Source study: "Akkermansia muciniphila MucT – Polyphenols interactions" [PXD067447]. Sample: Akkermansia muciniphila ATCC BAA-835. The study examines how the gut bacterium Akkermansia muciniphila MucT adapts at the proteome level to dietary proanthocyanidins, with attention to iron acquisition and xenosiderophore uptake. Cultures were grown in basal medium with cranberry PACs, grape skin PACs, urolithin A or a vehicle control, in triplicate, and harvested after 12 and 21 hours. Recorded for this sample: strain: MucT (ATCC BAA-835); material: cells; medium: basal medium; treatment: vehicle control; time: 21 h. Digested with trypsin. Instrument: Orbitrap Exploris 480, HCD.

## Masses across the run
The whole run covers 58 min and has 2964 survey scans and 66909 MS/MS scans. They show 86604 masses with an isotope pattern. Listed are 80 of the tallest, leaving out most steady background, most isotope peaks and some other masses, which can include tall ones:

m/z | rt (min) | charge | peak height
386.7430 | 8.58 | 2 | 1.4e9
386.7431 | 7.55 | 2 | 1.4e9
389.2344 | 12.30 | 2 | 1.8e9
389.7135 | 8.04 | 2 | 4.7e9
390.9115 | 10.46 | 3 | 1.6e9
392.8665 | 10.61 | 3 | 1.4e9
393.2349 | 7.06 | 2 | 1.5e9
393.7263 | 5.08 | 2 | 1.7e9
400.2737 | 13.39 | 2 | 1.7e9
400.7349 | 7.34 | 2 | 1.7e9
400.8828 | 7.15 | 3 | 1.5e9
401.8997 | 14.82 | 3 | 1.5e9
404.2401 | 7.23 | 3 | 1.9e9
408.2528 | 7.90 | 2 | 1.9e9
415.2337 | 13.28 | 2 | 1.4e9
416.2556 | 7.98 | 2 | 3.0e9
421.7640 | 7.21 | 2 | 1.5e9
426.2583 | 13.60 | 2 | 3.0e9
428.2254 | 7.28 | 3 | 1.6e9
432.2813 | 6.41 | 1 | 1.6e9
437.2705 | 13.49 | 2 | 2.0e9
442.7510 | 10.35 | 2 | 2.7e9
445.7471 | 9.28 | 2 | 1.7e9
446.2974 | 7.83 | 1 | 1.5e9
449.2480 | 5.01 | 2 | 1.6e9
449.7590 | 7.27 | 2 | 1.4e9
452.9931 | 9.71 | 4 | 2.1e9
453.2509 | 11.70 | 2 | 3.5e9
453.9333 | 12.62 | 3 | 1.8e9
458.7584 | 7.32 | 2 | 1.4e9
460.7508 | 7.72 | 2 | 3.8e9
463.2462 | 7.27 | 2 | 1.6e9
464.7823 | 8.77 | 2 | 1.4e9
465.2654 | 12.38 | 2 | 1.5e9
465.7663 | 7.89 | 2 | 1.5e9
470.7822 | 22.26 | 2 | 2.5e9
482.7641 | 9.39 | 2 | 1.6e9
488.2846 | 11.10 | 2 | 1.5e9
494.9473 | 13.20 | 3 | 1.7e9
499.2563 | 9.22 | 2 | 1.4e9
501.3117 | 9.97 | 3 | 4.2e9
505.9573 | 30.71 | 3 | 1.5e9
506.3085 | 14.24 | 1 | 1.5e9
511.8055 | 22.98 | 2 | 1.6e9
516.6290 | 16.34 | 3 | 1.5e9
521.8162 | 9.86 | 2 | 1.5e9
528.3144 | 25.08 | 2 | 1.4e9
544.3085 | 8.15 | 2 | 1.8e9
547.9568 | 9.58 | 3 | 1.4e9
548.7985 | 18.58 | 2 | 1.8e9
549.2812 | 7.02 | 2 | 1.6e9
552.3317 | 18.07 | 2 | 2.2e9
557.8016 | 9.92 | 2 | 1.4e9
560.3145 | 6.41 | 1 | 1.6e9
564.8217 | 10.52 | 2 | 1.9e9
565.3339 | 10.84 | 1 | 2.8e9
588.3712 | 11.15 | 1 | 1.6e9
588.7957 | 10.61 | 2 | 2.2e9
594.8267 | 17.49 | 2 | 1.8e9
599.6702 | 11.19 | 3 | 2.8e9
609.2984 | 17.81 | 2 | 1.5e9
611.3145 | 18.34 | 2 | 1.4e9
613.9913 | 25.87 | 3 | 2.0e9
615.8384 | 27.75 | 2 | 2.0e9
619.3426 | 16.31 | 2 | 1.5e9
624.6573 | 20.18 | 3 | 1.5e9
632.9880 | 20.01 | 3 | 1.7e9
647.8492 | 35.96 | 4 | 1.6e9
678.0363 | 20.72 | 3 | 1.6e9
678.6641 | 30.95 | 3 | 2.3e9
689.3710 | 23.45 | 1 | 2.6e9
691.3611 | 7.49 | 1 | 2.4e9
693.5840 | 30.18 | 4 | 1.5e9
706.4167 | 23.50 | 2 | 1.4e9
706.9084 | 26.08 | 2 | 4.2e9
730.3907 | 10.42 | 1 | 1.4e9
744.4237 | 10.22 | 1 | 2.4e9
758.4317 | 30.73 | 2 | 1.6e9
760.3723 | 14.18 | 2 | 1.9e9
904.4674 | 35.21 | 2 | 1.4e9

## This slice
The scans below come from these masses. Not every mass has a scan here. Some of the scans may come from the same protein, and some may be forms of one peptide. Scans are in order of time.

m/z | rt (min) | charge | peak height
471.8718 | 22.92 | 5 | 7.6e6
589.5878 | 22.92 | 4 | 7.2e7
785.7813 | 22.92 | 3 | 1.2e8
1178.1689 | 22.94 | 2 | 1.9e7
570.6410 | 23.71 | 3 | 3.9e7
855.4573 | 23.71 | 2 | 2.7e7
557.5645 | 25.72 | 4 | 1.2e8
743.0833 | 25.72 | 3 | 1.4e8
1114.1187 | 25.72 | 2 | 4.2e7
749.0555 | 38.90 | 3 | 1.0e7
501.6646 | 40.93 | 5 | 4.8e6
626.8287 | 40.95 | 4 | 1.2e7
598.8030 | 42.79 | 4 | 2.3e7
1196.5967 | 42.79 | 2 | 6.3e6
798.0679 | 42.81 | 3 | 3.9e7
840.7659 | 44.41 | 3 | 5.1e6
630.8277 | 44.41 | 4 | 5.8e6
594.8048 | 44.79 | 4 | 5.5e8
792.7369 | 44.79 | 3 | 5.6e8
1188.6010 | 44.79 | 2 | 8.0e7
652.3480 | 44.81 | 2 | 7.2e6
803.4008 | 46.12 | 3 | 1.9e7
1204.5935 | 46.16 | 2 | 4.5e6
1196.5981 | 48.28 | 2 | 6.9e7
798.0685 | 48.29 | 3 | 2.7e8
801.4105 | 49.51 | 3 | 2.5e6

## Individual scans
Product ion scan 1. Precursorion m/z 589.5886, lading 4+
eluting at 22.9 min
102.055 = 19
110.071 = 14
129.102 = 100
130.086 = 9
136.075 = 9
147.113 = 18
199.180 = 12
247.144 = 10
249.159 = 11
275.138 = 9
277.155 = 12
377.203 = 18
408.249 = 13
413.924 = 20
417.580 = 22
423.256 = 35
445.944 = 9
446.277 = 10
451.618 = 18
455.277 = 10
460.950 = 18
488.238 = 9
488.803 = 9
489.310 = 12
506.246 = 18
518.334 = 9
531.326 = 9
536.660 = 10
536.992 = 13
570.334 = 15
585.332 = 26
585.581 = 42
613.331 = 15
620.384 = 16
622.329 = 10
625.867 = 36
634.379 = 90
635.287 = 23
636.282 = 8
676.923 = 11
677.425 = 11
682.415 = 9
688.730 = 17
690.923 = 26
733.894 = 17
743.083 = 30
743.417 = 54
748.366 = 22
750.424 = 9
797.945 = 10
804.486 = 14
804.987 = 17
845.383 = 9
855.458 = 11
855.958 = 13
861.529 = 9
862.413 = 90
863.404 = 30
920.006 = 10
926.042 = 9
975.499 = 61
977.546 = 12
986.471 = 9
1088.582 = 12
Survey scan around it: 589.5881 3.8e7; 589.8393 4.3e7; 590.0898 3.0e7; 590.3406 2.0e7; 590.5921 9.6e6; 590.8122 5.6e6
Best match: KYLLKDKAGIHIINLEETEK (prob. 99%)
Peak labels: 147.113 -> y1; 377.203 -> y3; 506.246 -> y4; 635.287 -> y5; 748.366 -> y6; 862.413 -> y7; 975.499 -> y8; 1088.582 -> y9; 613.331 -> y10^2; 733.894 -> y13^2; 797.945 -> y14^2; 855.458 -> y15^2; 688.730 -> y18^3; 743.083 -> y19^3; 518.334 -> b4; 634.379 -> b11^2; 423.256 -> b11^3; 690.923 -> b12^2; 460.950 -> b12^3; 804.486 -> b14^2; 536.660 -> b14^3; 129.102 -> y1-18; 130.086 -> y1-17; 488.238 -> y4-18; 845.383 -> y7-17; 275.138 -> b2-17; 625.867 -> b11-17^2; 682.415 -> b12-17^2; 585.332 -> p-17^4; 249.159 -> YL-28 internal; 277.155 -> YL internal; 102.055 -> immonium E; 110.071 -> immonium H; 136.075 -> immonium Y; 536.992 -> b14^3 M+1; 585.581 -> p-17^4 M+1; 743.417 -> y19^3 M+1; 804.987 -> b14^2 M+1; 855.958 -> y15^2 M+1

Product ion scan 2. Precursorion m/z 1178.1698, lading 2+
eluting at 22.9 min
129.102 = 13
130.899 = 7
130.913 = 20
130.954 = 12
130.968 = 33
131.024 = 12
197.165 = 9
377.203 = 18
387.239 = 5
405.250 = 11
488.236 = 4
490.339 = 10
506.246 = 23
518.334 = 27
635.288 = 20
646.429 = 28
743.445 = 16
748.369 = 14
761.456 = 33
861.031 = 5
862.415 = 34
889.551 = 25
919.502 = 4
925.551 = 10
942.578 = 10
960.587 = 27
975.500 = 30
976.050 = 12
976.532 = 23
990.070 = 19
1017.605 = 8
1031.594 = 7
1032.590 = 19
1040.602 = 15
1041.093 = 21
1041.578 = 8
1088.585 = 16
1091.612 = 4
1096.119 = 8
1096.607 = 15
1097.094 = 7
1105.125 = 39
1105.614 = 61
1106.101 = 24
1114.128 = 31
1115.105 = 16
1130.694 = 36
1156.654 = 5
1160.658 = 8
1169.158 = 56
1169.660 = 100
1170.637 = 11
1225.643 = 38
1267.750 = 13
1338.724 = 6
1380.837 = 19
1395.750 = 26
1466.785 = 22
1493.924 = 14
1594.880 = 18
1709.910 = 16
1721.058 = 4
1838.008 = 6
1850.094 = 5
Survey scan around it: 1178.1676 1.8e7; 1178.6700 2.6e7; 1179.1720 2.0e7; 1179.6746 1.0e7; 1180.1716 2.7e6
The same neutral mass as scan 1, at another charge and at about the same time. Shared peaks include that scan's b4, y3, y4, y5, y6, y7, y8 and y9.
Best match: KYLLKDKAGIHIINLEETEK (prob. 99%)
Peak labels: 377.203 -> y3; 506.246 -> y4; 635.288 -> y5; 748.369 -> y6; 862.415 -> y7; 975.500 -> y8; 1088.585 -> y9; 1225.643 -> y10; 1338.724 -> y11; 1395.750 -> y12; 1466.785 -> y13; 1594.880 -> y14; 1709.910 -> y15; 1838.008 -> y16; 919.502 -> y16^2; 976.050 -> y17^2; 1032.590 -> y18^2; 1114.128 -> y19^2; 405.250 -> b3; 518.334 -> b4; 646.429 -> b5; 761.456 -> b6; 889.551 -> b7; 960.587 -> b8; 1017.605 -> b9; 1130.694 -> b10; 1267.750 -> b11; 1380.837 -> b12; 1493.924 -> b13; 1721.058 -> b15; 861.031 -> b15^2; 1850.094 -> b16; 925.551 -> b16^2; 990.070 -> b17^2; 1040.602 -> b18^2; 1105.125 -> b19^2; 129.102 -> y1-18; 488.236 -> y4-18; 1105.614 -> y19-17^2; 387.239 -> b3-18; 743.445 -> b6-18; 942.578 -> b8-18; 1031.594 -> b18-18^2; 1096.119 -> b19-18^2; 1096.607 -> b19-17^2; 490.339 -> a4; 1169.158 -> p-18^2; 1169.660 -> p-17^2

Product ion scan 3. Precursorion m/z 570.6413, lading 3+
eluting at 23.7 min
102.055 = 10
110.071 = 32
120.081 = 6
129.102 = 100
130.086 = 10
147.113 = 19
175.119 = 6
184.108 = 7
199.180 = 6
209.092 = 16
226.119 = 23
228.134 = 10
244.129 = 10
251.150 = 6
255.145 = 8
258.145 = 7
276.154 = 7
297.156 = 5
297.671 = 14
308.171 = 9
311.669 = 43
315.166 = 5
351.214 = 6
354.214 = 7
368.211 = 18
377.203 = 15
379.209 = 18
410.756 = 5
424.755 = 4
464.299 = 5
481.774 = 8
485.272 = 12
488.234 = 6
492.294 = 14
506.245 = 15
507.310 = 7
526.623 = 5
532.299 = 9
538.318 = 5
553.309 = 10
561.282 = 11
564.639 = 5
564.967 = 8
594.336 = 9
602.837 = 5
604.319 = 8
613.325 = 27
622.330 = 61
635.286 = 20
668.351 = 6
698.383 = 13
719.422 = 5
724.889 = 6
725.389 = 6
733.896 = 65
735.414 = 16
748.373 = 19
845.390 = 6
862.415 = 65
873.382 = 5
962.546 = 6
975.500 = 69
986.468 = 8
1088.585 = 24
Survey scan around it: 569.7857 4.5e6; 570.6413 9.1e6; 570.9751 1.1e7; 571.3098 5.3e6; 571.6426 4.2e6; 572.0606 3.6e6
Compared with scan 2, this peptide measures about 645.42 Da lighter. Recurring here: that scan's y3, y4, y5, y6, y7, y8 and y9. Moved by the same mass: that scan's b7 to 244.129 (b2 here), b8 to 315.166 (b3 here), b10 to 485.272 (b5 here), b11 to 622.330 (b6 here), b12 to 735.414 (b7 here).
Best match: DKAGIHIINLEETEK (prob. 99%)
Peak labels: 147.113 -> y1; 276.154 -> y2; 377.203 -> y3; 506.245 -> y4; 635.286 -> y5; 748.373 -> y6; 862.415 -> y7; 975.500 -> y8; 1088.585 -> y9; 613.325 -> y10^2; 698.383 -> y12^2; 733.896 -> y13^2; 532.299 -> y14^3; 244.129 -> b2; 315.166 -> b3; 485.272 -> b5; 622.330 -> b6; 311.669 -> b6^2; 735.414 -> b7; 368.211 -> b7^2; 424.755 -> b8^2; 962.546 -> b9; 481.774 -> b9^2; 538.318 -> b10^2; 602.837 -> b11^2; 129.102 -> y1-18; 130.086 -> y1-17; 258.145 -> y2-18; 488.234 -> y4-18; 845.390 -> y7-17; 724.889 -> y13-18^2; 725.389 -> y13-17^2; 226.119 -> b2-18; 297.156 -> b3-18; 604.319 -> b6-18; 594.336 -> a6; 564.639 -> p-18^3; 564.967 -> p-17^3; 228.134 -> IN internal; 251.150 -> IH internal; 308.171 -> GIH internal; 379.209 -> AGIH internal; 102.055 -> immonium E; 110.071 -> immonium H

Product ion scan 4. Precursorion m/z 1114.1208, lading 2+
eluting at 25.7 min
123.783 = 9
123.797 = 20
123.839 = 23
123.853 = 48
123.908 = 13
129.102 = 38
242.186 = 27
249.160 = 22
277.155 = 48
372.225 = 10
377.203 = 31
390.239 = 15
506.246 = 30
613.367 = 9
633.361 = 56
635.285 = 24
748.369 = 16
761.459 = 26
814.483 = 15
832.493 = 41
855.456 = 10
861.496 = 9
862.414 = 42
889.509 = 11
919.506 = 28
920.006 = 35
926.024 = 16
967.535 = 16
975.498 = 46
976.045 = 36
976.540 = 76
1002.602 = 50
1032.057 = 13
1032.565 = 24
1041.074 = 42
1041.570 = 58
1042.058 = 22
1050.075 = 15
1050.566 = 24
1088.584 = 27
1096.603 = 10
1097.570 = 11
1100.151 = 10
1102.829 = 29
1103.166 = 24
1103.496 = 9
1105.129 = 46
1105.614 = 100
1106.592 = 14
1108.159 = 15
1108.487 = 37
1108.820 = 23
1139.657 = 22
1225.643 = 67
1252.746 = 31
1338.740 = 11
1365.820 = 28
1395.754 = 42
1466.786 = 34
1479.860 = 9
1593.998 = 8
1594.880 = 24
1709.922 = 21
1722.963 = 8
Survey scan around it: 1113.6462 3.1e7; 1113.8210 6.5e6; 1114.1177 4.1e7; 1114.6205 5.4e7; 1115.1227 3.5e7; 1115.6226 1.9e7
Against scan 2, the neutral mass is about 128.10 Da lighter. The peaks in common include scan 2's y10, y11, y12, y13, y14, y15, y16^2 and y17^2. Moved by the same mass: scan 2's b3 to 277.155 (b2 here), b4 to 390.239 (b3 here), b6 to 633.361 (b5 here), b7 to 761.459 (b6 here), b8 to 832.493 (b7 here).
Best match: YLLKDKAGIHIINLEETEK (prob. 99%)
Peak labels: 377.203 -> y3; 506.246 -> y4; 635.285 -> y5; 748.369 -> y6; 862.414 -> y7; 975.498 -> y8; 1088.584 -> y9; 1225.643 -> y10; 1338.740 -> y11; 1395.754 -> y12; 1466.786 -> y13; 1594.880 -> y14; 1709.922 -> y15; 855.456 -> y15^2; 919.506 -> y16^2; 976.045 -> y17^2; 277.155 -> b2; 390.239 -> b3; 633.361 -> b5; 761.459 -> b6; 832.493 -> b7; 889.509 -> b8; 1002.602 -> b9; 1139.657 -> b10; 1252.746 -> b11; 1365.820 -> b12; 1479.860 -> b13; 861.496 -> b15^2; 926.024 -> b16^2; 976.540 -> b17^2; 1041.074 -> b18^2; 129.102 -> y1-18; 372.225 -> b3-18; 814.483 -> b7-18; 967.535 -> b17-18^2; 1032.057 -> b18-18^2; 1032.565 -> b18-17^2; 249.160 -> a2; 1105.614 -> p-17^2; 242.186 -> LK internal; 920.006 -> y16^2 M+1; 1041.570 -> b18^2 M+1

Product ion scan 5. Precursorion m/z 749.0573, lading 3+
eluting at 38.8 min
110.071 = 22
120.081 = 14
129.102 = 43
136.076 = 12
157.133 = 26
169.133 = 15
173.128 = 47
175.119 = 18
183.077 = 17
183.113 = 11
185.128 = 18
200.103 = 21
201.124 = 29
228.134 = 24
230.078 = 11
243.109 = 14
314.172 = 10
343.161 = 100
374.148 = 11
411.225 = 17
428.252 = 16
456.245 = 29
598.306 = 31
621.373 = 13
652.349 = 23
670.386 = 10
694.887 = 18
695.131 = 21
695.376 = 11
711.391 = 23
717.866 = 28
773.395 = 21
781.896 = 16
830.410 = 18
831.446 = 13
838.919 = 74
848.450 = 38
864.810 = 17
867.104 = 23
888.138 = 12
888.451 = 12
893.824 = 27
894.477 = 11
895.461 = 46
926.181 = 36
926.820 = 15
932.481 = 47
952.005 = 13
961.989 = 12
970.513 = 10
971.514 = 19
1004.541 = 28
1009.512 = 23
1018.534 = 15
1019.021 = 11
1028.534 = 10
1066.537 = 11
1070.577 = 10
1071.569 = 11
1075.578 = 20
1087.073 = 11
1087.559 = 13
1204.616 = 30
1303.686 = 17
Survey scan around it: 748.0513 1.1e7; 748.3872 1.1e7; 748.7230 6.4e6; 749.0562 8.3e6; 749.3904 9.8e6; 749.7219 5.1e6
Best match: INDLINQMVEAGVHLGHQTR (prob. 99%)
Peak labels: 175.119 -> y1; 598.306 -> y5; 711.391 -> y6; 848.450 -> y7; 1004.541 -> y9; 1075.578 -> y10; 1204.616 -> y11; 1303.686 -> y12; 652.349 -> y12^2; 717.866 -> y13^2; 781.896 -> y14^2; 838.919 -> y15^2; 895.461 -> y16^2; 952.005 -> y17^2; 1009.512 -> y18^2; 1066.537 -> y19^2; 228.134 -> b2; 343.161 -> b3; 456.245 -> b4; 830.410 -> y15-17^2; 428.252 -> a4; 230.078 -> ND internal; 243.109 -> NQ internal; 374.148 -> NQM internal; 110.071 -> immonium H

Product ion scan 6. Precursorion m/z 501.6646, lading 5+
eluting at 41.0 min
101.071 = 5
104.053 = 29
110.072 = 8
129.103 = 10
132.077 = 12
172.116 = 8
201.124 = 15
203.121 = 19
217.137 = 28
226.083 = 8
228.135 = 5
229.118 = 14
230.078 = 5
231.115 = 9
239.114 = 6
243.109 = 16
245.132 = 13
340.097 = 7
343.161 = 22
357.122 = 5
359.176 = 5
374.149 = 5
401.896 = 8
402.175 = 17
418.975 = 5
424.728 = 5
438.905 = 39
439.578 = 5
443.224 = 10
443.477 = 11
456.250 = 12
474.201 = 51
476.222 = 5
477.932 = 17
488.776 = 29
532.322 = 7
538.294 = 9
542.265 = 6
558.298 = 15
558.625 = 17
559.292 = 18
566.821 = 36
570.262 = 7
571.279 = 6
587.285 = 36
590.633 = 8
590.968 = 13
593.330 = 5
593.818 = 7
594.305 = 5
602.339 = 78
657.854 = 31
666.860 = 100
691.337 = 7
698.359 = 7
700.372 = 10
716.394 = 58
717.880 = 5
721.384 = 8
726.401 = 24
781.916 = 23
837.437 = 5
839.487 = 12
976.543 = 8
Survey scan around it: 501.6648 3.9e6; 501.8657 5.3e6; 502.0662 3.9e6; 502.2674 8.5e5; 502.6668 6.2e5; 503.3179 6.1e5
Best match: MINDLINQMVEAGVHLGHQTRK (prob. 99%)
Peak labels: 532.322 -> y4; 726.401 -> y6; 839.487 -> y7; 976.543 -> y8; 488.776 -> y8^2; 566.821 -> y10^2; 602.339 -> y11^2; 401.896 -> y11^3; 666.860 -> y12^2; 716.394 -> y13^2; 477.932 -> y13^3; 781.916 -> y14^2; 245.132 -> b2; 359.176 -> b3; 474.201 -> b4; 587.285 -> b5; 700.372 -> b6; 129.103 -> y1-18; 593.330 -> y11-18^2; 657.854 -> y12-18^2; 837.437 -> y15-17^2; 570.262 -> b5-17; 217.137 -> a2; 559.292 -> a5; 201.124 -> DL-28 internal; 203.121 -> MV-28 internal; 228.135 -> IN internal; 229.118 -> DL internal; 230.078 -> ND internal; 231.115 -> MV internal; 243.109 -> NQ internal; 343.161 -> IND internal; 374.149 -> NQM internal; 101.071 -> immonium Q; 104.053 -> immonium M; 110.072 -> immonium H

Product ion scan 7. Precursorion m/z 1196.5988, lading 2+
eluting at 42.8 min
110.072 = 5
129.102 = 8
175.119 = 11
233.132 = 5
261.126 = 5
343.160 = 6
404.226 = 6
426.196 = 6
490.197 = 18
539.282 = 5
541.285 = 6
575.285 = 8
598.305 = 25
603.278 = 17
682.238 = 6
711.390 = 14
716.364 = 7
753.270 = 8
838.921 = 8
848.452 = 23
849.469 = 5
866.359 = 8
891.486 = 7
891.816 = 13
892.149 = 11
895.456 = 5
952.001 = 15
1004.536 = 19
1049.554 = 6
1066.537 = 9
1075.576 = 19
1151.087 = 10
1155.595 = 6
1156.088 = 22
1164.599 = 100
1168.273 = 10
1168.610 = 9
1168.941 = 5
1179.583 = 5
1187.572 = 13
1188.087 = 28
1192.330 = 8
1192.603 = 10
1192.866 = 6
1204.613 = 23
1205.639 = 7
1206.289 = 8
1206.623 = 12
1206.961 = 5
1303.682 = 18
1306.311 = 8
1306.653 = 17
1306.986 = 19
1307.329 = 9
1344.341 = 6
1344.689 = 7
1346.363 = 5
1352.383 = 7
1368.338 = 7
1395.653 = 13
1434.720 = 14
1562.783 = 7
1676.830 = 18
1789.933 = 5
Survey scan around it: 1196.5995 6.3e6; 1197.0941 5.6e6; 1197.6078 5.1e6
Against scan 5, this peptide measures about 147.03 Da heavier. Recurring here: that scan's y9, y10, y11, y12, y15^2, y16^2, y17^2 and y19^2. Shifted by that mass: scan 5's b3 to 490.197 (b4 here), b4 to 603.278 (b5 here).
Best match: M[Oxidation]INDLINQMVEAGVHLGHQTR (prob. 99%)
Peak labels: 175.119 -> y1; 404.226 -> y3; 541.285 -> y4; 598.305 -> y5; 711.390 -> y6; 848.452 -> y7; 1004.536 -> y9; 1075.576 -> y10; 1204.613 -> y11; 1303.682 -> y12; 1434.720 -> y13; 1562.783 -> y14; 1676.830 -> y15; 838.921 -> y15^2; 895.456 -> y16^2; 952.001 -> y17^2; 1066.537 -> y19^2; 261.126 -> b2; 490.197 -> b4; 603.278 -> b5; 716.364 -> b6; 426.196 -> b4-64; 539.282 -> b5-64; 233.132 -> a2; 575.285 -> a5; 1164.599 -> p-64^2; 1188.087 -> p-17^2; 343.160 -> IND internal; 110.072 -> immonium H

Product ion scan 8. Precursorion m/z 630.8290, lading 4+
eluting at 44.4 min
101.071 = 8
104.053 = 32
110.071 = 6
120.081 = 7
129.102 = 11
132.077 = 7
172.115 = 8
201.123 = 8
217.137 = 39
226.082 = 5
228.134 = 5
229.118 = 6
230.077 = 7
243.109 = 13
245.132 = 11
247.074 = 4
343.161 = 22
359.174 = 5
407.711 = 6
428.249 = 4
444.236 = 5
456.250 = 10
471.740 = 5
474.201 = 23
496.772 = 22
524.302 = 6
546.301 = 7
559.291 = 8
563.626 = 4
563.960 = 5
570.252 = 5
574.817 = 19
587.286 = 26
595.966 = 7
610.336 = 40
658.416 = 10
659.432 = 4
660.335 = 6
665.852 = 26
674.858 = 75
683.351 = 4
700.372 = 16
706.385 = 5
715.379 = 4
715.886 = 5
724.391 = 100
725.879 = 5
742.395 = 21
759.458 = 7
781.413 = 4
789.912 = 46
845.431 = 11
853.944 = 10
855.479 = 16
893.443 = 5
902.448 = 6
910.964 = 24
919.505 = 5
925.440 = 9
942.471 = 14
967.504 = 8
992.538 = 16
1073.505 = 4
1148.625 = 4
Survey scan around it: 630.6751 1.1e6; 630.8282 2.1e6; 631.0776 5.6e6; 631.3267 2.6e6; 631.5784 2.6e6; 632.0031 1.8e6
Relative to scan 6, this peptide measures about 16.00 Da heavier. Recurring here: scan 6's b2, b3, b4, b5 and b6. Shifted by that mass, divided by the ion's charge: that scan's y6 to 742.395, y7 to 855.479, y8 to 992.538, y8^2 to 496.772, y10^2 to 574.817.
Best match: MINDLINQMVEAGVHLGH[Oxidation]QTRK (prob. 99%)
Peak labels: 742.395 -> y6; 855.479 -> y7; 992.538 -> y8; 496.772 -> y8^2; 546.301 -> y9^2; 1148.625 -> y10; 574.817 -> y10^2; 610.336 -> y11^2; 674.858 -> y12^2; 724.391 -> y13^2; 789.912 -> y14^2; 853.944 -> y15^2; 910.964 -> y16^2; 967.504 -> y17^2; 245.132 -> b2; 359.174 -> b3; 474.201 -> b4; 587.286 -> b5; 700.372 -> b6; 942.471 -> b8; 1073.505 -> b9; 129.102 -> y1-18; 665.852 -> y12-18^2; 845.431 -> y15-17^2; 902.448 -> y16-17^2; 925.440 -> b8-17; 217.137 -> a2; 559.291 -> a5; 201.123 -> DL-28 internal; 228.134 -> IN internal; 229.118 -> DL internal; 230.077 -> ND internal; 243.109 -> NQ internal; 343.161 -> IND internal; 101.071 -> immonium Q; 104.053 -> immonium M; 110.071 -> immonium H

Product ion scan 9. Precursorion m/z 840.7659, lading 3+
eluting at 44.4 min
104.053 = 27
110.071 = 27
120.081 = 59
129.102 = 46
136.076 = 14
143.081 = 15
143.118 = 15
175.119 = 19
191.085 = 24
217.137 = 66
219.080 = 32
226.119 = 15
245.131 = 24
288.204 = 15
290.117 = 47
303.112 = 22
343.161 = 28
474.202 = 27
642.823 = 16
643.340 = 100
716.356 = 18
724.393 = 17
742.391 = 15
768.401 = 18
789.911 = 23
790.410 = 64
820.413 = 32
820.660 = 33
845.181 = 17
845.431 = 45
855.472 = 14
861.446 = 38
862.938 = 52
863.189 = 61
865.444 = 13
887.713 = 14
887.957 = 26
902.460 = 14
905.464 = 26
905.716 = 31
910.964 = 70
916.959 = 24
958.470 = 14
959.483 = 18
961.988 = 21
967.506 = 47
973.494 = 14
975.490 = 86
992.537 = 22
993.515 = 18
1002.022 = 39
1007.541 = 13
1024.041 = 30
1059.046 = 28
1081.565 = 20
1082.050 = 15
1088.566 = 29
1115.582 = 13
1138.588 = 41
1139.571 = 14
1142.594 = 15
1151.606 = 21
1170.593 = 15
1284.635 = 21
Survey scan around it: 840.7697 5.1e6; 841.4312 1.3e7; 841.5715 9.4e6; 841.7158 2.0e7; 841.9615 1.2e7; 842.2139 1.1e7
Same neutral mass as scan 8, in a different charge state and at about the same time. Shared peaks include scan 8's b4, y6, y7, y8, y13^2, y14^2, y16^2 and y17^2.
Best match: MINDLINQMVEAGVHLGH[Oxidation]QTRK (prob. 85%)
Peak labels: 742.391 -> y6; 855.472 -> y7; 992.537 -> y8; 724.393 -> y13^2; 789.911 -> y14^2; 910.964 -> y16^2; 967.506 -> y17^2; 1024.041 -> y18^2; 1081.565 -> y19^2; 1138.588 -> y20^2; 245.131 -> b2; 474.202 -> b4; 129.102 -> y1-18; 845.431 -> y15-17^2; 902.460 -> y16-17^2; 217.137 -> a2; 343.161 -> IND internal; 104.053 -> immonium M; 110.071 -> immonium H
Another precursor seems to contribute: SMALNPDRATLNFLNAFPEEIR [z=3] - 175.119 -> y1; 219.080 -> b2; 288.204 -> y2; 290.117 -> b3; 643.340 -> y5; 790.410 -> y6; 861.446 -> y7; 975.490 -> y8; 1088.566 -> y9; 1170.593 -> b11; 1284.635 -> b12

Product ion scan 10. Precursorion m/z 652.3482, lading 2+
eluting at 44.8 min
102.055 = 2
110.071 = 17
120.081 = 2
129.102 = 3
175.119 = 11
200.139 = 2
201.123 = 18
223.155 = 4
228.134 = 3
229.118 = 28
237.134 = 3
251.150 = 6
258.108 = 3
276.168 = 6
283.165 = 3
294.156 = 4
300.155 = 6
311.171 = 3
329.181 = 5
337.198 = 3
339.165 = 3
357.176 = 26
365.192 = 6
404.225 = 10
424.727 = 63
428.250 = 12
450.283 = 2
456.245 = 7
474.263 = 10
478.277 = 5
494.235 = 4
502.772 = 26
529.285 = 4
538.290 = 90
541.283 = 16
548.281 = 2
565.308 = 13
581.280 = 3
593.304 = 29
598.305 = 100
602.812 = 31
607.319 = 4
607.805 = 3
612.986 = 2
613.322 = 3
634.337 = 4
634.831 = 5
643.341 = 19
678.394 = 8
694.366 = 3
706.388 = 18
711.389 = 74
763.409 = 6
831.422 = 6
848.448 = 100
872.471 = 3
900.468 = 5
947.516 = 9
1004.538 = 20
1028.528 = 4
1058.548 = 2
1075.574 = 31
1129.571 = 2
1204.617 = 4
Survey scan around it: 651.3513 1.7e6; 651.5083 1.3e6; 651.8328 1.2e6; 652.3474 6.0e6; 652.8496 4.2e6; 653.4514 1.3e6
Compared with scan 5, this peptide measures about 941.47 Da lighter. The peaks in common include scan 5's y1, y5, y6, y7, y9, y10 and y11. Moved by the same mass, divided by the ion's charge: scan 5's y16^2 to 424.727 (y7^2 here).
Best match: VEAGVHLGHQTR (prob. 99%)
Peak labels: 175.119 -> y1; 276.168 -> y2; 404.225 -> y3; 541.283 -> y4; 598.305 -> y5; 711.389 -> y6; 848.448 -> y7; 424.727 -> y7^2; 947.516 -> y8; 474.263 -> y8^2; 1004.538 -> y9; 502.772 -> y9^2; 1075.574 -> y10; 538.290 -> y10^2; 1204.617 -> y11; 602.812 -> y11^2; 229.118 -> b2; 300.155 -> b3; 357.176 -> b4; 456.245 -> b5; 593.304 -> b6; 706.388 -> b7; 763.409 -> b8; 900.468 -> b9; 1028.528 -> b10; 1129.571 -> b11; 581.280 -> y5-17; 694.366 -> y6-17; 831.422 -> y7-17; 1058.548 -> y10-17; 529.285 -> y10-18^2; 339.165 -> b4-18; 201.123 -> a2; 329.181 -> a4; 428.250 -> a5; 565.308 -> a6; 678.394 -> a7; 872.471 -> a9; 643.341 -> p-18^2; 223.155 -> HL-28 internal; 228.134 -> AGV internal; 237.134 -> VH internal; 251.150 -> HL internal; 258.108 -> EAG internal; 294.156 -> GVH internal; 365.192 -> AGVH internal; 102.055 -> immonium E; 110.071 -> immonium H

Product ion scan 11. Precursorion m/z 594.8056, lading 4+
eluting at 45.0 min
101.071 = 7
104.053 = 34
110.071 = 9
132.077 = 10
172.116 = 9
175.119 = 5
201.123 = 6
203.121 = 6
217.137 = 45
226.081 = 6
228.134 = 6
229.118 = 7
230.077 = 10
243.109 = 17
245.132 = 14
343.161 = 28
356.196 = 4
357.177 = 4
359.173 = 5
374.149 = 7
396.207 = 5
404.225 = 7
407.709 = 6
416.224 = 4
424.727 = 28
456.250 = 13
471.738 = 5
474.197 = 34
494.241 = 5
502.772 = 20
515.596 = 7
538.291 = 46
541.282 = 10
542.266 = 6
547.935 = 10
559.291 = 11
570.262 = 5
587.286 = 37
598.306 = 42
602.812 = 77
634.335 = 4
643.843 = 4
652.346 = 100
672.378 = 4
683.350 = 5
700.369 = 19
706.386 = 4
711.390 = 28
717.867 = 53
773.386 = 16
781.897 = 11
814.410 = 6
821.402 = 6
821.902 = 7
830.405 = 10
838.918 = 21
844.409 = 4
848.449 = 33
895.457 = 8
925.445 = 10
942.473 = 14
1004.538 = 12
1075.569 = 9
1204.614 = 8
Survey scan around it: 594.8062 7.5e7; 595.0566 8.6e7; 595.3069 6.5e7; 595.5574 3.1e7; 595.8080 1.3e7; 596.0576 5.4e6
Compared with scan 7, this peptide measures about 15.99 Da lighter. Recurring here: that scan's y5, y6, y7, y9, y10, y11, y15^2 and y16^2. Moved by the same mass: scan 7's b2 to 245.132, b4 to 474.197, b5 to 587.286, b6 to 700.369.
Best match: MINDLINQMVEAGVHLGHQTR (prob. 99%)
Peak labels: 175.119 -> y1; 404.225 -> y3; 541.282 -> y4; 598.306 -> y5; 711.390 -> y6; 356.196 -> y6^2; 848.449 -> y7; 424.727 -> y7^2; 1004.538 -> y9; 502.772 -> y9^2; 1075.569 -> y10; 538.291 -> y10^2; 1204.614 -> y11; 602.812 -> y11^2; 652.346 -> y12^2; 717.867 -> y13^2; 781.897 -> y14^2; 838.918 -> y15^2; 895.457 -> y16^2; 245.132 -> b2; 359.173 -> b3; 474.197 -> b4; 587.286 -> b5; 700.369 -> b6; 814.410 -> b7; 942.473 -> b8; 773.386 -> y14-17^2; 830.405 -> y15-17^2; 570.262 -> b5-17; 683.350 -> b6-17; 925.445 -> b8-17; 217.137 -> a2; 559.291 -> a5; 672.378 -> a6; 201.123 -> DL-28 internal; 228.134 -> IN internal; 229.118 -> DL internal; 230.077 -> ND internal; 243.109 -> NQ internal; 343.161 -> IND internal; 357.177 -> VEAG internal; 374.149 -> NQM internal; 101.071 -> immonium Q; 104.053 -> immonium M; 110.071 -> immonium H

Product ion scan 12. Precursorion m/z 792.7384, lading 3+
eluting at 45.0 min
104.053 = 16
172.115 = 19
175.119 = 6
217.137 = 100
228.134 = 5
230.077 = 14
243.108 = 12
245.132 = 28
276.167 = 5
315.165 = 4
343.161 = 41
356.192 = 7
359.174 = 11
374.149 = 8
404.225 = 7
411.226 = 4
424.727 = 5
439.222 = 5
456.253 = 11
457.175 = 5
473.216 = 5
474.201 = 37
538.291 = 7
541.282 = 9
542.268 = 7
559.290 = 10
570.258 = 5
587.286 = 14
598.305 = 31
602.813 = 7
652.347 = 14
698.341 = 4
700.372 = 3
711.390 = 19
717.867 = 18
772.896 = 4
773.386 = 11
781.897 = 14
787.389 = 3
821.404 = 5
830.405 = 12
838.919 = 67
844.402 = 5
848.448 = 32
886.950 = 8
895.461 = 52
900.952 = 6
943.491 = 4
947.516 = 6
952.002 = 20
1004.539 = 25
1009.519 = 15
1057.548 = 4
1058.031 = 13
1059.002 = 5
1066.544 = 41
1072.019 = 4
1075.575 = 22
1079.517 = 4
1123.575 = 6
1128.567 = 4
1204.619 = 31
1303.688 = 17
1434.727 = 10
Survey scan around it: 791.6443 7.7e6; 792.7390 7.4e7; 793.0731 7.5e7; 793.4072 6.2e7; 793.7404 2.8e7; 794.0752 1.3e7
Same neutral mass as scan 11, in a different charge state and at about the same time. Recurring here: that scan's y10^2, y11, y11^2, y12^2, y13^2, y14^2, y15^2 and y16^2.
Best match: MINDLINQMVEAGVHLGHQTR (prob. 99%)
Peak labels: 175.119 -> y1; 276.167 -> y2; 404.225 -> y3; 541.282 -> y4; 598.305 -> y5; 711.390 -> y6; 848.448 -> y7; 424.727 -> y7^2; 947.516 -> y8; 1004.539 -> y9; 1075.575 -> y10; 538.291 -> y10^2; 1204.619 -> y11; 602.813 -> y11^2; 1303.688 -> y12; 652.347 -> y12^2; 1434.727 -> y13; 717.867 -> y13^2; 781.897 -> y14^2; 838.919 -> y15^2; 895.461 -> y16^2; 952.002 -> y17^2; 1009.519 -> y18^2; 1066.544 -> y19^2; 245.132 -> b2; 359.174 -> b3; 474.201 -> b4; 587.286 -> b5; 700.372 -> b6; 772.896 -> y14-18^2; 773.386 -> y14-17^2; 830.405 -> y15-17^2; 886.950 -> y16-17^2; 943.491 -> y17-17^2; 1058.031 -> y19-17^2; 457.175 -> b4-17; 570.258 -> b5-17; 217.137 -> a2; 559.290 -> a5; 228.134 -> IN internal; 230.077 -> ND internal; 243.108 -> NQ internal; 343.161 -> IND internal; 356.192 -> INQ internal; 374.149 -> NQM internal; 473.216 -> NQMV internal; 104.053 -> immonium M

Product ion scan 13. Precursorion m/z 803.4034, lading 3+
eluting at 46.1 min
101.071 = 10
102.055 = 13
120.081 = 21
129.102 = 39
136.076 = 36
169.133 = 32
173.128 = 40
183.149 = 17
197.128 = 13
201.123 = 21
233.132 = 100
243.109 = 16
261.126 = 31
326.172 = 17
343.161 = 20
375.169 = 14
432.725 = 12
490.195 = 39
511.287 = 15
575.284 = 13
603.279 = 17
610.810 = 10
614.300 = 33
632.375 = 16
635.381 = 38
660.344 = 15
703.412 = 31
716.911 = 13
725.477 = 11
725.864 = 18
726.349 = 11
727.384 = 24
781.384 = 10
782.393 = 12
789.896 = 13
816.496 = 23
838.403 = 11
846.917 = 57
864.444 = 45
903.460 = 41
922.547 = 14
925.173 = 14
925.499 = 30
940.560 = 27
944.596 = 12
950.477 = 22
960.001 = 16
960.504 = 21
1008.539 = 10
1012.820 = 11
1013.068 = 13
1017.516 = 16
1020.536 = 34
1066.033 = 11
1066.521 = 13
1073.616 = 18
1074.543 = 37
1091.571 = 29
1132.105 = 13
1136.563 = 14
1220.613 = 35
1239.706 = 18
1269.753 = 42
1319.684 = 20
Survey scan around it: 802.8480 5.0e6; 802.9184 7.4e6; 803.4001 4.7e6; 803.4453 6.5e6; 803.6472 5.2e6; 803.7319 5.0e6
Relative to scan 7, the neutral mass is about 16.01 Da heavier. Shared peaks include scan 7's b2, b4 and b5. Moved by the same mass: that scan's y5 to 614.300, y6 to 727.384, y7 to 864.444, y9 to 1020.536, y10 to 1091.571.
Best match: M[Oxidation]INDLINQMVEAGVHLGH[Oxidation]QTR (prob. 99%)
Peak labels: 614.300 -> y5; 727.384 -> y6; 864.444 -> y7; 432.725 -> y7^2; 1020.536 -> y9; 1091.571 -> y10; 1220.613 -> y11; 610.810 -> y11^2; 1319.684 -> y12; 660.344 -> y12^2; 725.864 -> y13^2; 789.896 -> y14^2; 846.917 -> y15^2; 903.460 -> y16^2; 960.001 -> y17^2; 1017.516 -> y18^2; 1074.543 -> y19^2; 261.126 -> b2; 375.169 -> b3; 490.195 -> b4; 603.279 -> b5; 781.384 -> y14-17^2; 838.403 -> y15-17^2; 197.128 -> b2-64; 233.132 -> a2; 575.284 -> a5; 243.109 -> NQ internal; 343.161 -> IND internal; 101.071 -> immonium Q; 102.055 -> immonium E; 960.504 -> y17^2 M+1
Another precursor seems to contribute: SLLGRVVNTLGEPIDGKGPIEAEAYYPVEKIASGIISR [z=5] - 201.123 -> b2; 632.375 -> y6; 703.412 -> y7; 816.496 -> y8; 940.560 -> b9; 1239.706 -> b12; 1269.753 -> y12

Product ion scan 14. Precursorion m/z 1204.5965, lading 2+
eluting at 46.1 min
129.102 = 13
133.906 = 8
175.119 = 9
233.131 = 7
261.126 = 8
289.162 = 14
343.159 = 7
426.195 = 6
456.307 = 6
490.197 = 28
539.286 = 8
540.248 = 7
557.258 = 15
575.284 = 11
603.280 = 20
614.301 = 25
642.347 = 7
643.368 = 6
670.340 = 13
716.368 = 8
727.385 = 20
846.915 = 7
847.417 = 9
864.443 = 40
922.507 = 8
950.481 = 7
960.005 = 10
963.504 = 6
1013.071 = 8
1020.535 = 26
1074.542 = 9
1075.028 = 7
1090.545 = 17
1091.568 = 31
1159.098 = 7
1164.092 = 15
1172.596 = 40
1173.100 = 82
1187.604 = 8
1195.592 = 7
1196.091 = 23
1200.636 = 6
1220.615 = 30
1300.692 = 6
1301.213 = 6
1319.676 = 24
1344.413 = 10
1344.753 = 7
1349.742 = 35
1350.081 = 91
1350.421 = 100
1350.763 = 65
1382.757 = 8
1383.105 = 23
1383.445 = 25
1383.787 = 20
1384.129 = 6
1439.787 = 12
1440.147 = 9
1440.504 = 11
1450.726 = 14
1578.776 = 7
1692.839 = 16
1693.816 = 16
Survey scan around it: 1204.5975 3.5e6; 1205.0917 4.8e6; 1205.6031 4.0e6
The same neutral mass as scan 13, in a different charge state and at about the same time. The peaks in common include scan 13's y7, y9, y10, y11, y12, y15^2, y17^2 and y19^2.
Best match: M[Oxidation]INDLINQMVEAGVHLGH[Oxidation]QTR (prob. 99%)
Peak labels: 175.119 -> y1; 614.301 -> y5; 727.385 -> y6; 864.443 -> y7; 963.504 -> y8; 1020.535 -> y9; 1091.568 -> y10; 1220.615 -> y11; 1319.676 -> y12; 1450.726 -> y13; 1578.776 -> y14; 1692.839 -> y15; 846.915 -> y15^2; 960.005 -> y17^2; 1074.542 -> y19^2; 261.126 -> b2; 490.197 -> b4; 603.280 -> b5; 716.368 -> b6; 540.248 -> y4-17; 847.417 -> y7-17; 426.195 -> b4-64; 539.286 -> b5-64; 233.131 -> a2; 575.284 -> a5; 1172.596 -> p-64^2; 1195.592 -> p-18^2; 1196.091 -> p-17^2; 343.159 -> IND internal; 1173.100 -> p-64^2 M+1

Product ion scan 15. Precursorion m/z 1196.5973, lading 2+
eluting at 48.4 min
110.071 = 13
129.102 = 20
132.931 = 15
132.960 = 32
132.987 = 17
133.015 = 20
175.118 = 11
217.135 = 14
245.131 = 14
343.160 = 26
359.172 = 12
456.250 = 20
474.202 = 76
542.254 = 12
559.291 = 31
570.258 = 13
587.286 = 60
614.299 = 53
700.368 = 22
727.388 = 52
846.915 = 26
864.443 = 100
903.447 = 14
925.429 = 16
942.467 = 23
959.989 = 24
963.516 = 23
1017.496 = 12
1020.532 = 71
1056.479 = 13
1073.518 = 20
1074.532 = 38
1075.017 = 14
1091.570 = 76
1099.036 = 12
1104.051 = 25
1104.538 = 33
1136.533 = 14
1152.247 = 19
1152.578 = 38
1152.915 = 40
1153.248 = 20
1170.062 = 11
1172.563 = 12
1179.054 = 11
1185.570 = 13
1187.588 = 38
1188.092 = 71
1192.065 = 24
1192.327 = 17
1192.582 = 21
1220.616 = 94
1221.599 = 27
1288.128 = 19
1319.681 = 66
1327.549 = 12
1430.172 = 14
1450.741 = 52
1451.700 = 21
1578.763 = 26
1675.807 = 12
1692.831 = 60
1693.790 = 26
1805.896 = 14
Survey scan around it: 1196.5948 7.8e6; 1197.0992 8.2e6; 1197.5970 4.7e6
Compared with scan 14, the neutral mass is about 16.00 Da lighter. Recurring here: that scan's y11, y12, y13, y14, y15, y15^2, y17^2 and y19^2. Shifted by that mass: that scan's b2 to 245.131, b4 to 474.202, b5 to 587.286, b6 to 700.368.
Best match: MINDLINQMVEAGVHLGH[Oxidation]QTR (prob. 99%)
Peak labels: 175.118 -> y1; 614.299 -> y5; 727.388 -> y6; 864.443 -> y7; 963.516 -> y8; 1020.532 -> y9; 1091.570 -> y10; 1220.616 -> y11; 1319.681 -> y12; 1450.741 -> y13; 1578.763 -> y14; 1692.831 -> y15; 846.915 -> y15^2; 1805.896 -> y16; 903.447 -> y16^2; 959.989 -> y17^2; 1017.496 -> y18^2; 1074.532 -> y19^2; 245.131 -> b2; 359.172 -> b3; 474.202 -> b4; 587.286 -> b5; 700.368 -> b6; 942.467 -> b8; 1073.518 -> b9; 1172.563 -> b10; 1675.807 -> y15-17; 570.258 -> b5-17; 925.429 -> b8-17; 1056.479 -> b9-17; 217.135 -> a2; 559.291 -> a5; 1187.588 -> p-18^2; 1188.092 -> p-17^2; 343.160 -> IND internal; 110.071 -> immonium H

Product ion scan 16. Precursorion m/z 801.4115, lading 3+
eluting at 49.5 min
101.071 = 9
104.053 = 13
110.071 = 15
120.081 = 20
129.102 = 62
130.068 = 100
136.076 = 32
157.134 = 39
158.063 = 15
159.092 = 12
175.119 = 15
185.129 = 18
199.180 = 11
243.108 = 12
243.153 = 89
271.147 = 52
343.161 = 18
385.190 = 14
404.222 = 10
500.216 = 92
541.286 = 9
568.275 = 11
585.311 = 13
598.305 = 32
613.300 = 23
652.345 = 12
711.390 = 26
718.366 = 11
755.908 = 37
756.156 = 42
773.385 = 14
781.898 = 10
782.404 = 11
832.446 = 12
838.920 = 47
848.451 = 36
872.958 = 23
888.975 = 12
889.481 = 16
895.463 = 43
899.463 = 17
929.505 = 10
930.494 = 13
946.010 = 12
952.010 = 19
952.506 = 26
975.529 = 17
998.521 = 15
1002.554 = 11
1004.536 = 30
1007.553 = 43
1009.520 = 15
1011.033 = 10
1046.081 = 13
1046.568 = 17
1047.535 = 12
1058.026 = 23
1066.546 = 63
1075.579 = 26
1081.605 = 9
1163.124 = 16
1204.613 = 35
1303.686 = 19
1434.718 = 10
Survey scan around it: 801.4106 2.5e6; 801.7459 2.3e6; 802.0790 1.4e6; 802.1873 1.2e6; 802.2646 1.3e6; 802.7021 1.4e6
Relative to scan 12, this peptide measures about 26.02 Da heavier. The peaks in common include that scan's y12^2, y13, y14^2, y15^2, y16^2, y17^2, y18^2 and y19^2. Shifted by that mass: that scan's b2 to 271.147, b3 to 385.190, b4 to 500.216, b5 to 613.300.
Best match: [Delta:H(2)C(2)]-MINDLINQMVEAGVHLGHQTR (prob. 85%)
Peak labels: 175.119 -> y1; 404.222 -> y3; 541.286 -> y4; 598.305 -> y5; 711.390 -> y6; 848.451 -> y7; 1004.536 -> y9; 1075.579 -> y10; 1204.613 -> y11; 1303.686 -> y12; 652.345 -> y12^2; 1434.718 -> y13; 781.898 -> y14^2; 838.920 -> y15^2; 895.463 -> y16^2; 952.010 -> y17^2; 1009.520 -> y18^2; 1066.546 -> y19^2; 158.063 -> b1; 271.147 -> b2; 385.190 -> b3; 500.216 -> b4; 613.300 -> b5; 929.505 -> y8-18; 930.494 -> y8-17; 773.385 -> y14-17^2; 1058.026 -> y19-17^2; 130.068 -> a1; 243.153 -> a2; 243.108 -> NQ internal; 343.161 -> IND internal; 101.071 -> immonium Q; 104.053 -> immonium M; 110.071 -> immonium H; 782.404 -> y14^2 M+1; 952.506 -> y17^2 M+1

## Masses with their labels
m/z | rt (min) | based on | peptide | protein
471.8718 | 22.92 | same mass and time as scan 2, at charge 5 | KYLLKDKAGIHIINLEETEK | rpsB
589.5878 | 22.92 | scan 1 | KYLLKDKAGIHIINLEETEK | rpsB
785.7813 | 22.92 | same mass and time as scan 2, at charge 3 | KYLLKDKAGIHIINLEETEK | rpsB
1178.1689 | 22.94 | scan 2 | KYLLKDKAGIHIINLEETEK | rpsB
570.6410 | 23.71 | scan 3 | DKAGIHIINLEETEK | rpsB
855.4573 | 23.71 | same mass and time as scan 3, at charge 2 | DKAGIHIINLEETEK | rpsB
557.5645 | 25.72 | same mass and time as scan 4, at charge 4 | YLLKDKAGIHIINLEETEK | rpsB
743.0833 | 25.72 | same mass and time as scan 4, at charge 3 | YLLKDKAGIHIINLEETEK | rpsB
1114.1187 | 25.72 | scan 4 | YLLKDKAGIHIINLEETEK | rpsB
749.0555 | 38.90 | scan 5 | INDLINQMVEAGVHLGHQTR | rpsB
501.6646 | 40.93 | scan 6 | MINDLINQMVEAGVHLGHQTRK | rpsB
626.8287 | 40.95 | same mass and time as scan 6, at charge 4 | MINDLINQMVEAGVHLGHQTRK | rpsB
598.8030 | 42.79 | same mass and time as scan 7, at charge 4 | M[Oxidation]INDLINQMVEAGVHLGHQTR | rpsB
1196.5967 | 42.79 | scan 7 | M[Oxidation]INDLINQMVEAGVHLGHQTR | rpsB
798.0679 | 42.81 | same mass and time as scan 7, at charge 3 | M[Oxidation]INDLINQMVEAGVHLGHQTR | rpsB
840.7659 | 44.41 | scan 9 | MINDLINQMVEAGVHLGH[Oxidation]QTRK | rpsB
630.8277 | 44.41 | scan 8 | MINDLINQMVEAGVHLGH[Oxidation]QTRK | rpsB
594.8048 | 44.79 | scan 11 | MINDLINQMVEAGVHLGHQTR | rpsB
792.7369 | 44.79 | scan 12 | MINDLINQMVEAGVHLGHQTR | rpsB
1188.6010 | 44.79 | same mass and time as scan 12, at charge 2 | MINDLINQMVEAGVHLGHQTR | rpsB
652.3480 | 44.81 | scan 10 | VEAGVHLGHQTR | rpsB
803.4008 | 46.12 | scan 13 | M[Oxidation]INDLINQMVEAGVHLGH[Oxidation]QTR | rpsB
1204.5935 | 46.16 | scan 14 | M[Oxidation]INDLINQMVEAGVHLGH[Oxidation]QTR | rpsB
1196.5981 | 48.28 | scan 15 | MINDLINQMVEAGVHLGH[Oxidation]QTR | rpsB
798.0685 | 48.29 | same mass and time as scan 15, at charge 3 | MINDLINQMVEAGVHLGH[Oxidation]QTR | rpsB
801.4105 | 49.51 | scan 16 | [Delta:H(2)C(2)]-MINDLINQMVEAGVHLGHQTR | rpsB

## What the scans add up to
- Scans 1, 2, 3, 4, 5, 6, 7, 8, 9, 10, 11, 12, 13, 14, 15 and 16: 7 peptides of Small ribosomal subunit protein uS2 (rpsB, B2UPX6). These scans cover residues 1-22 and 29-48 of its 231 residues.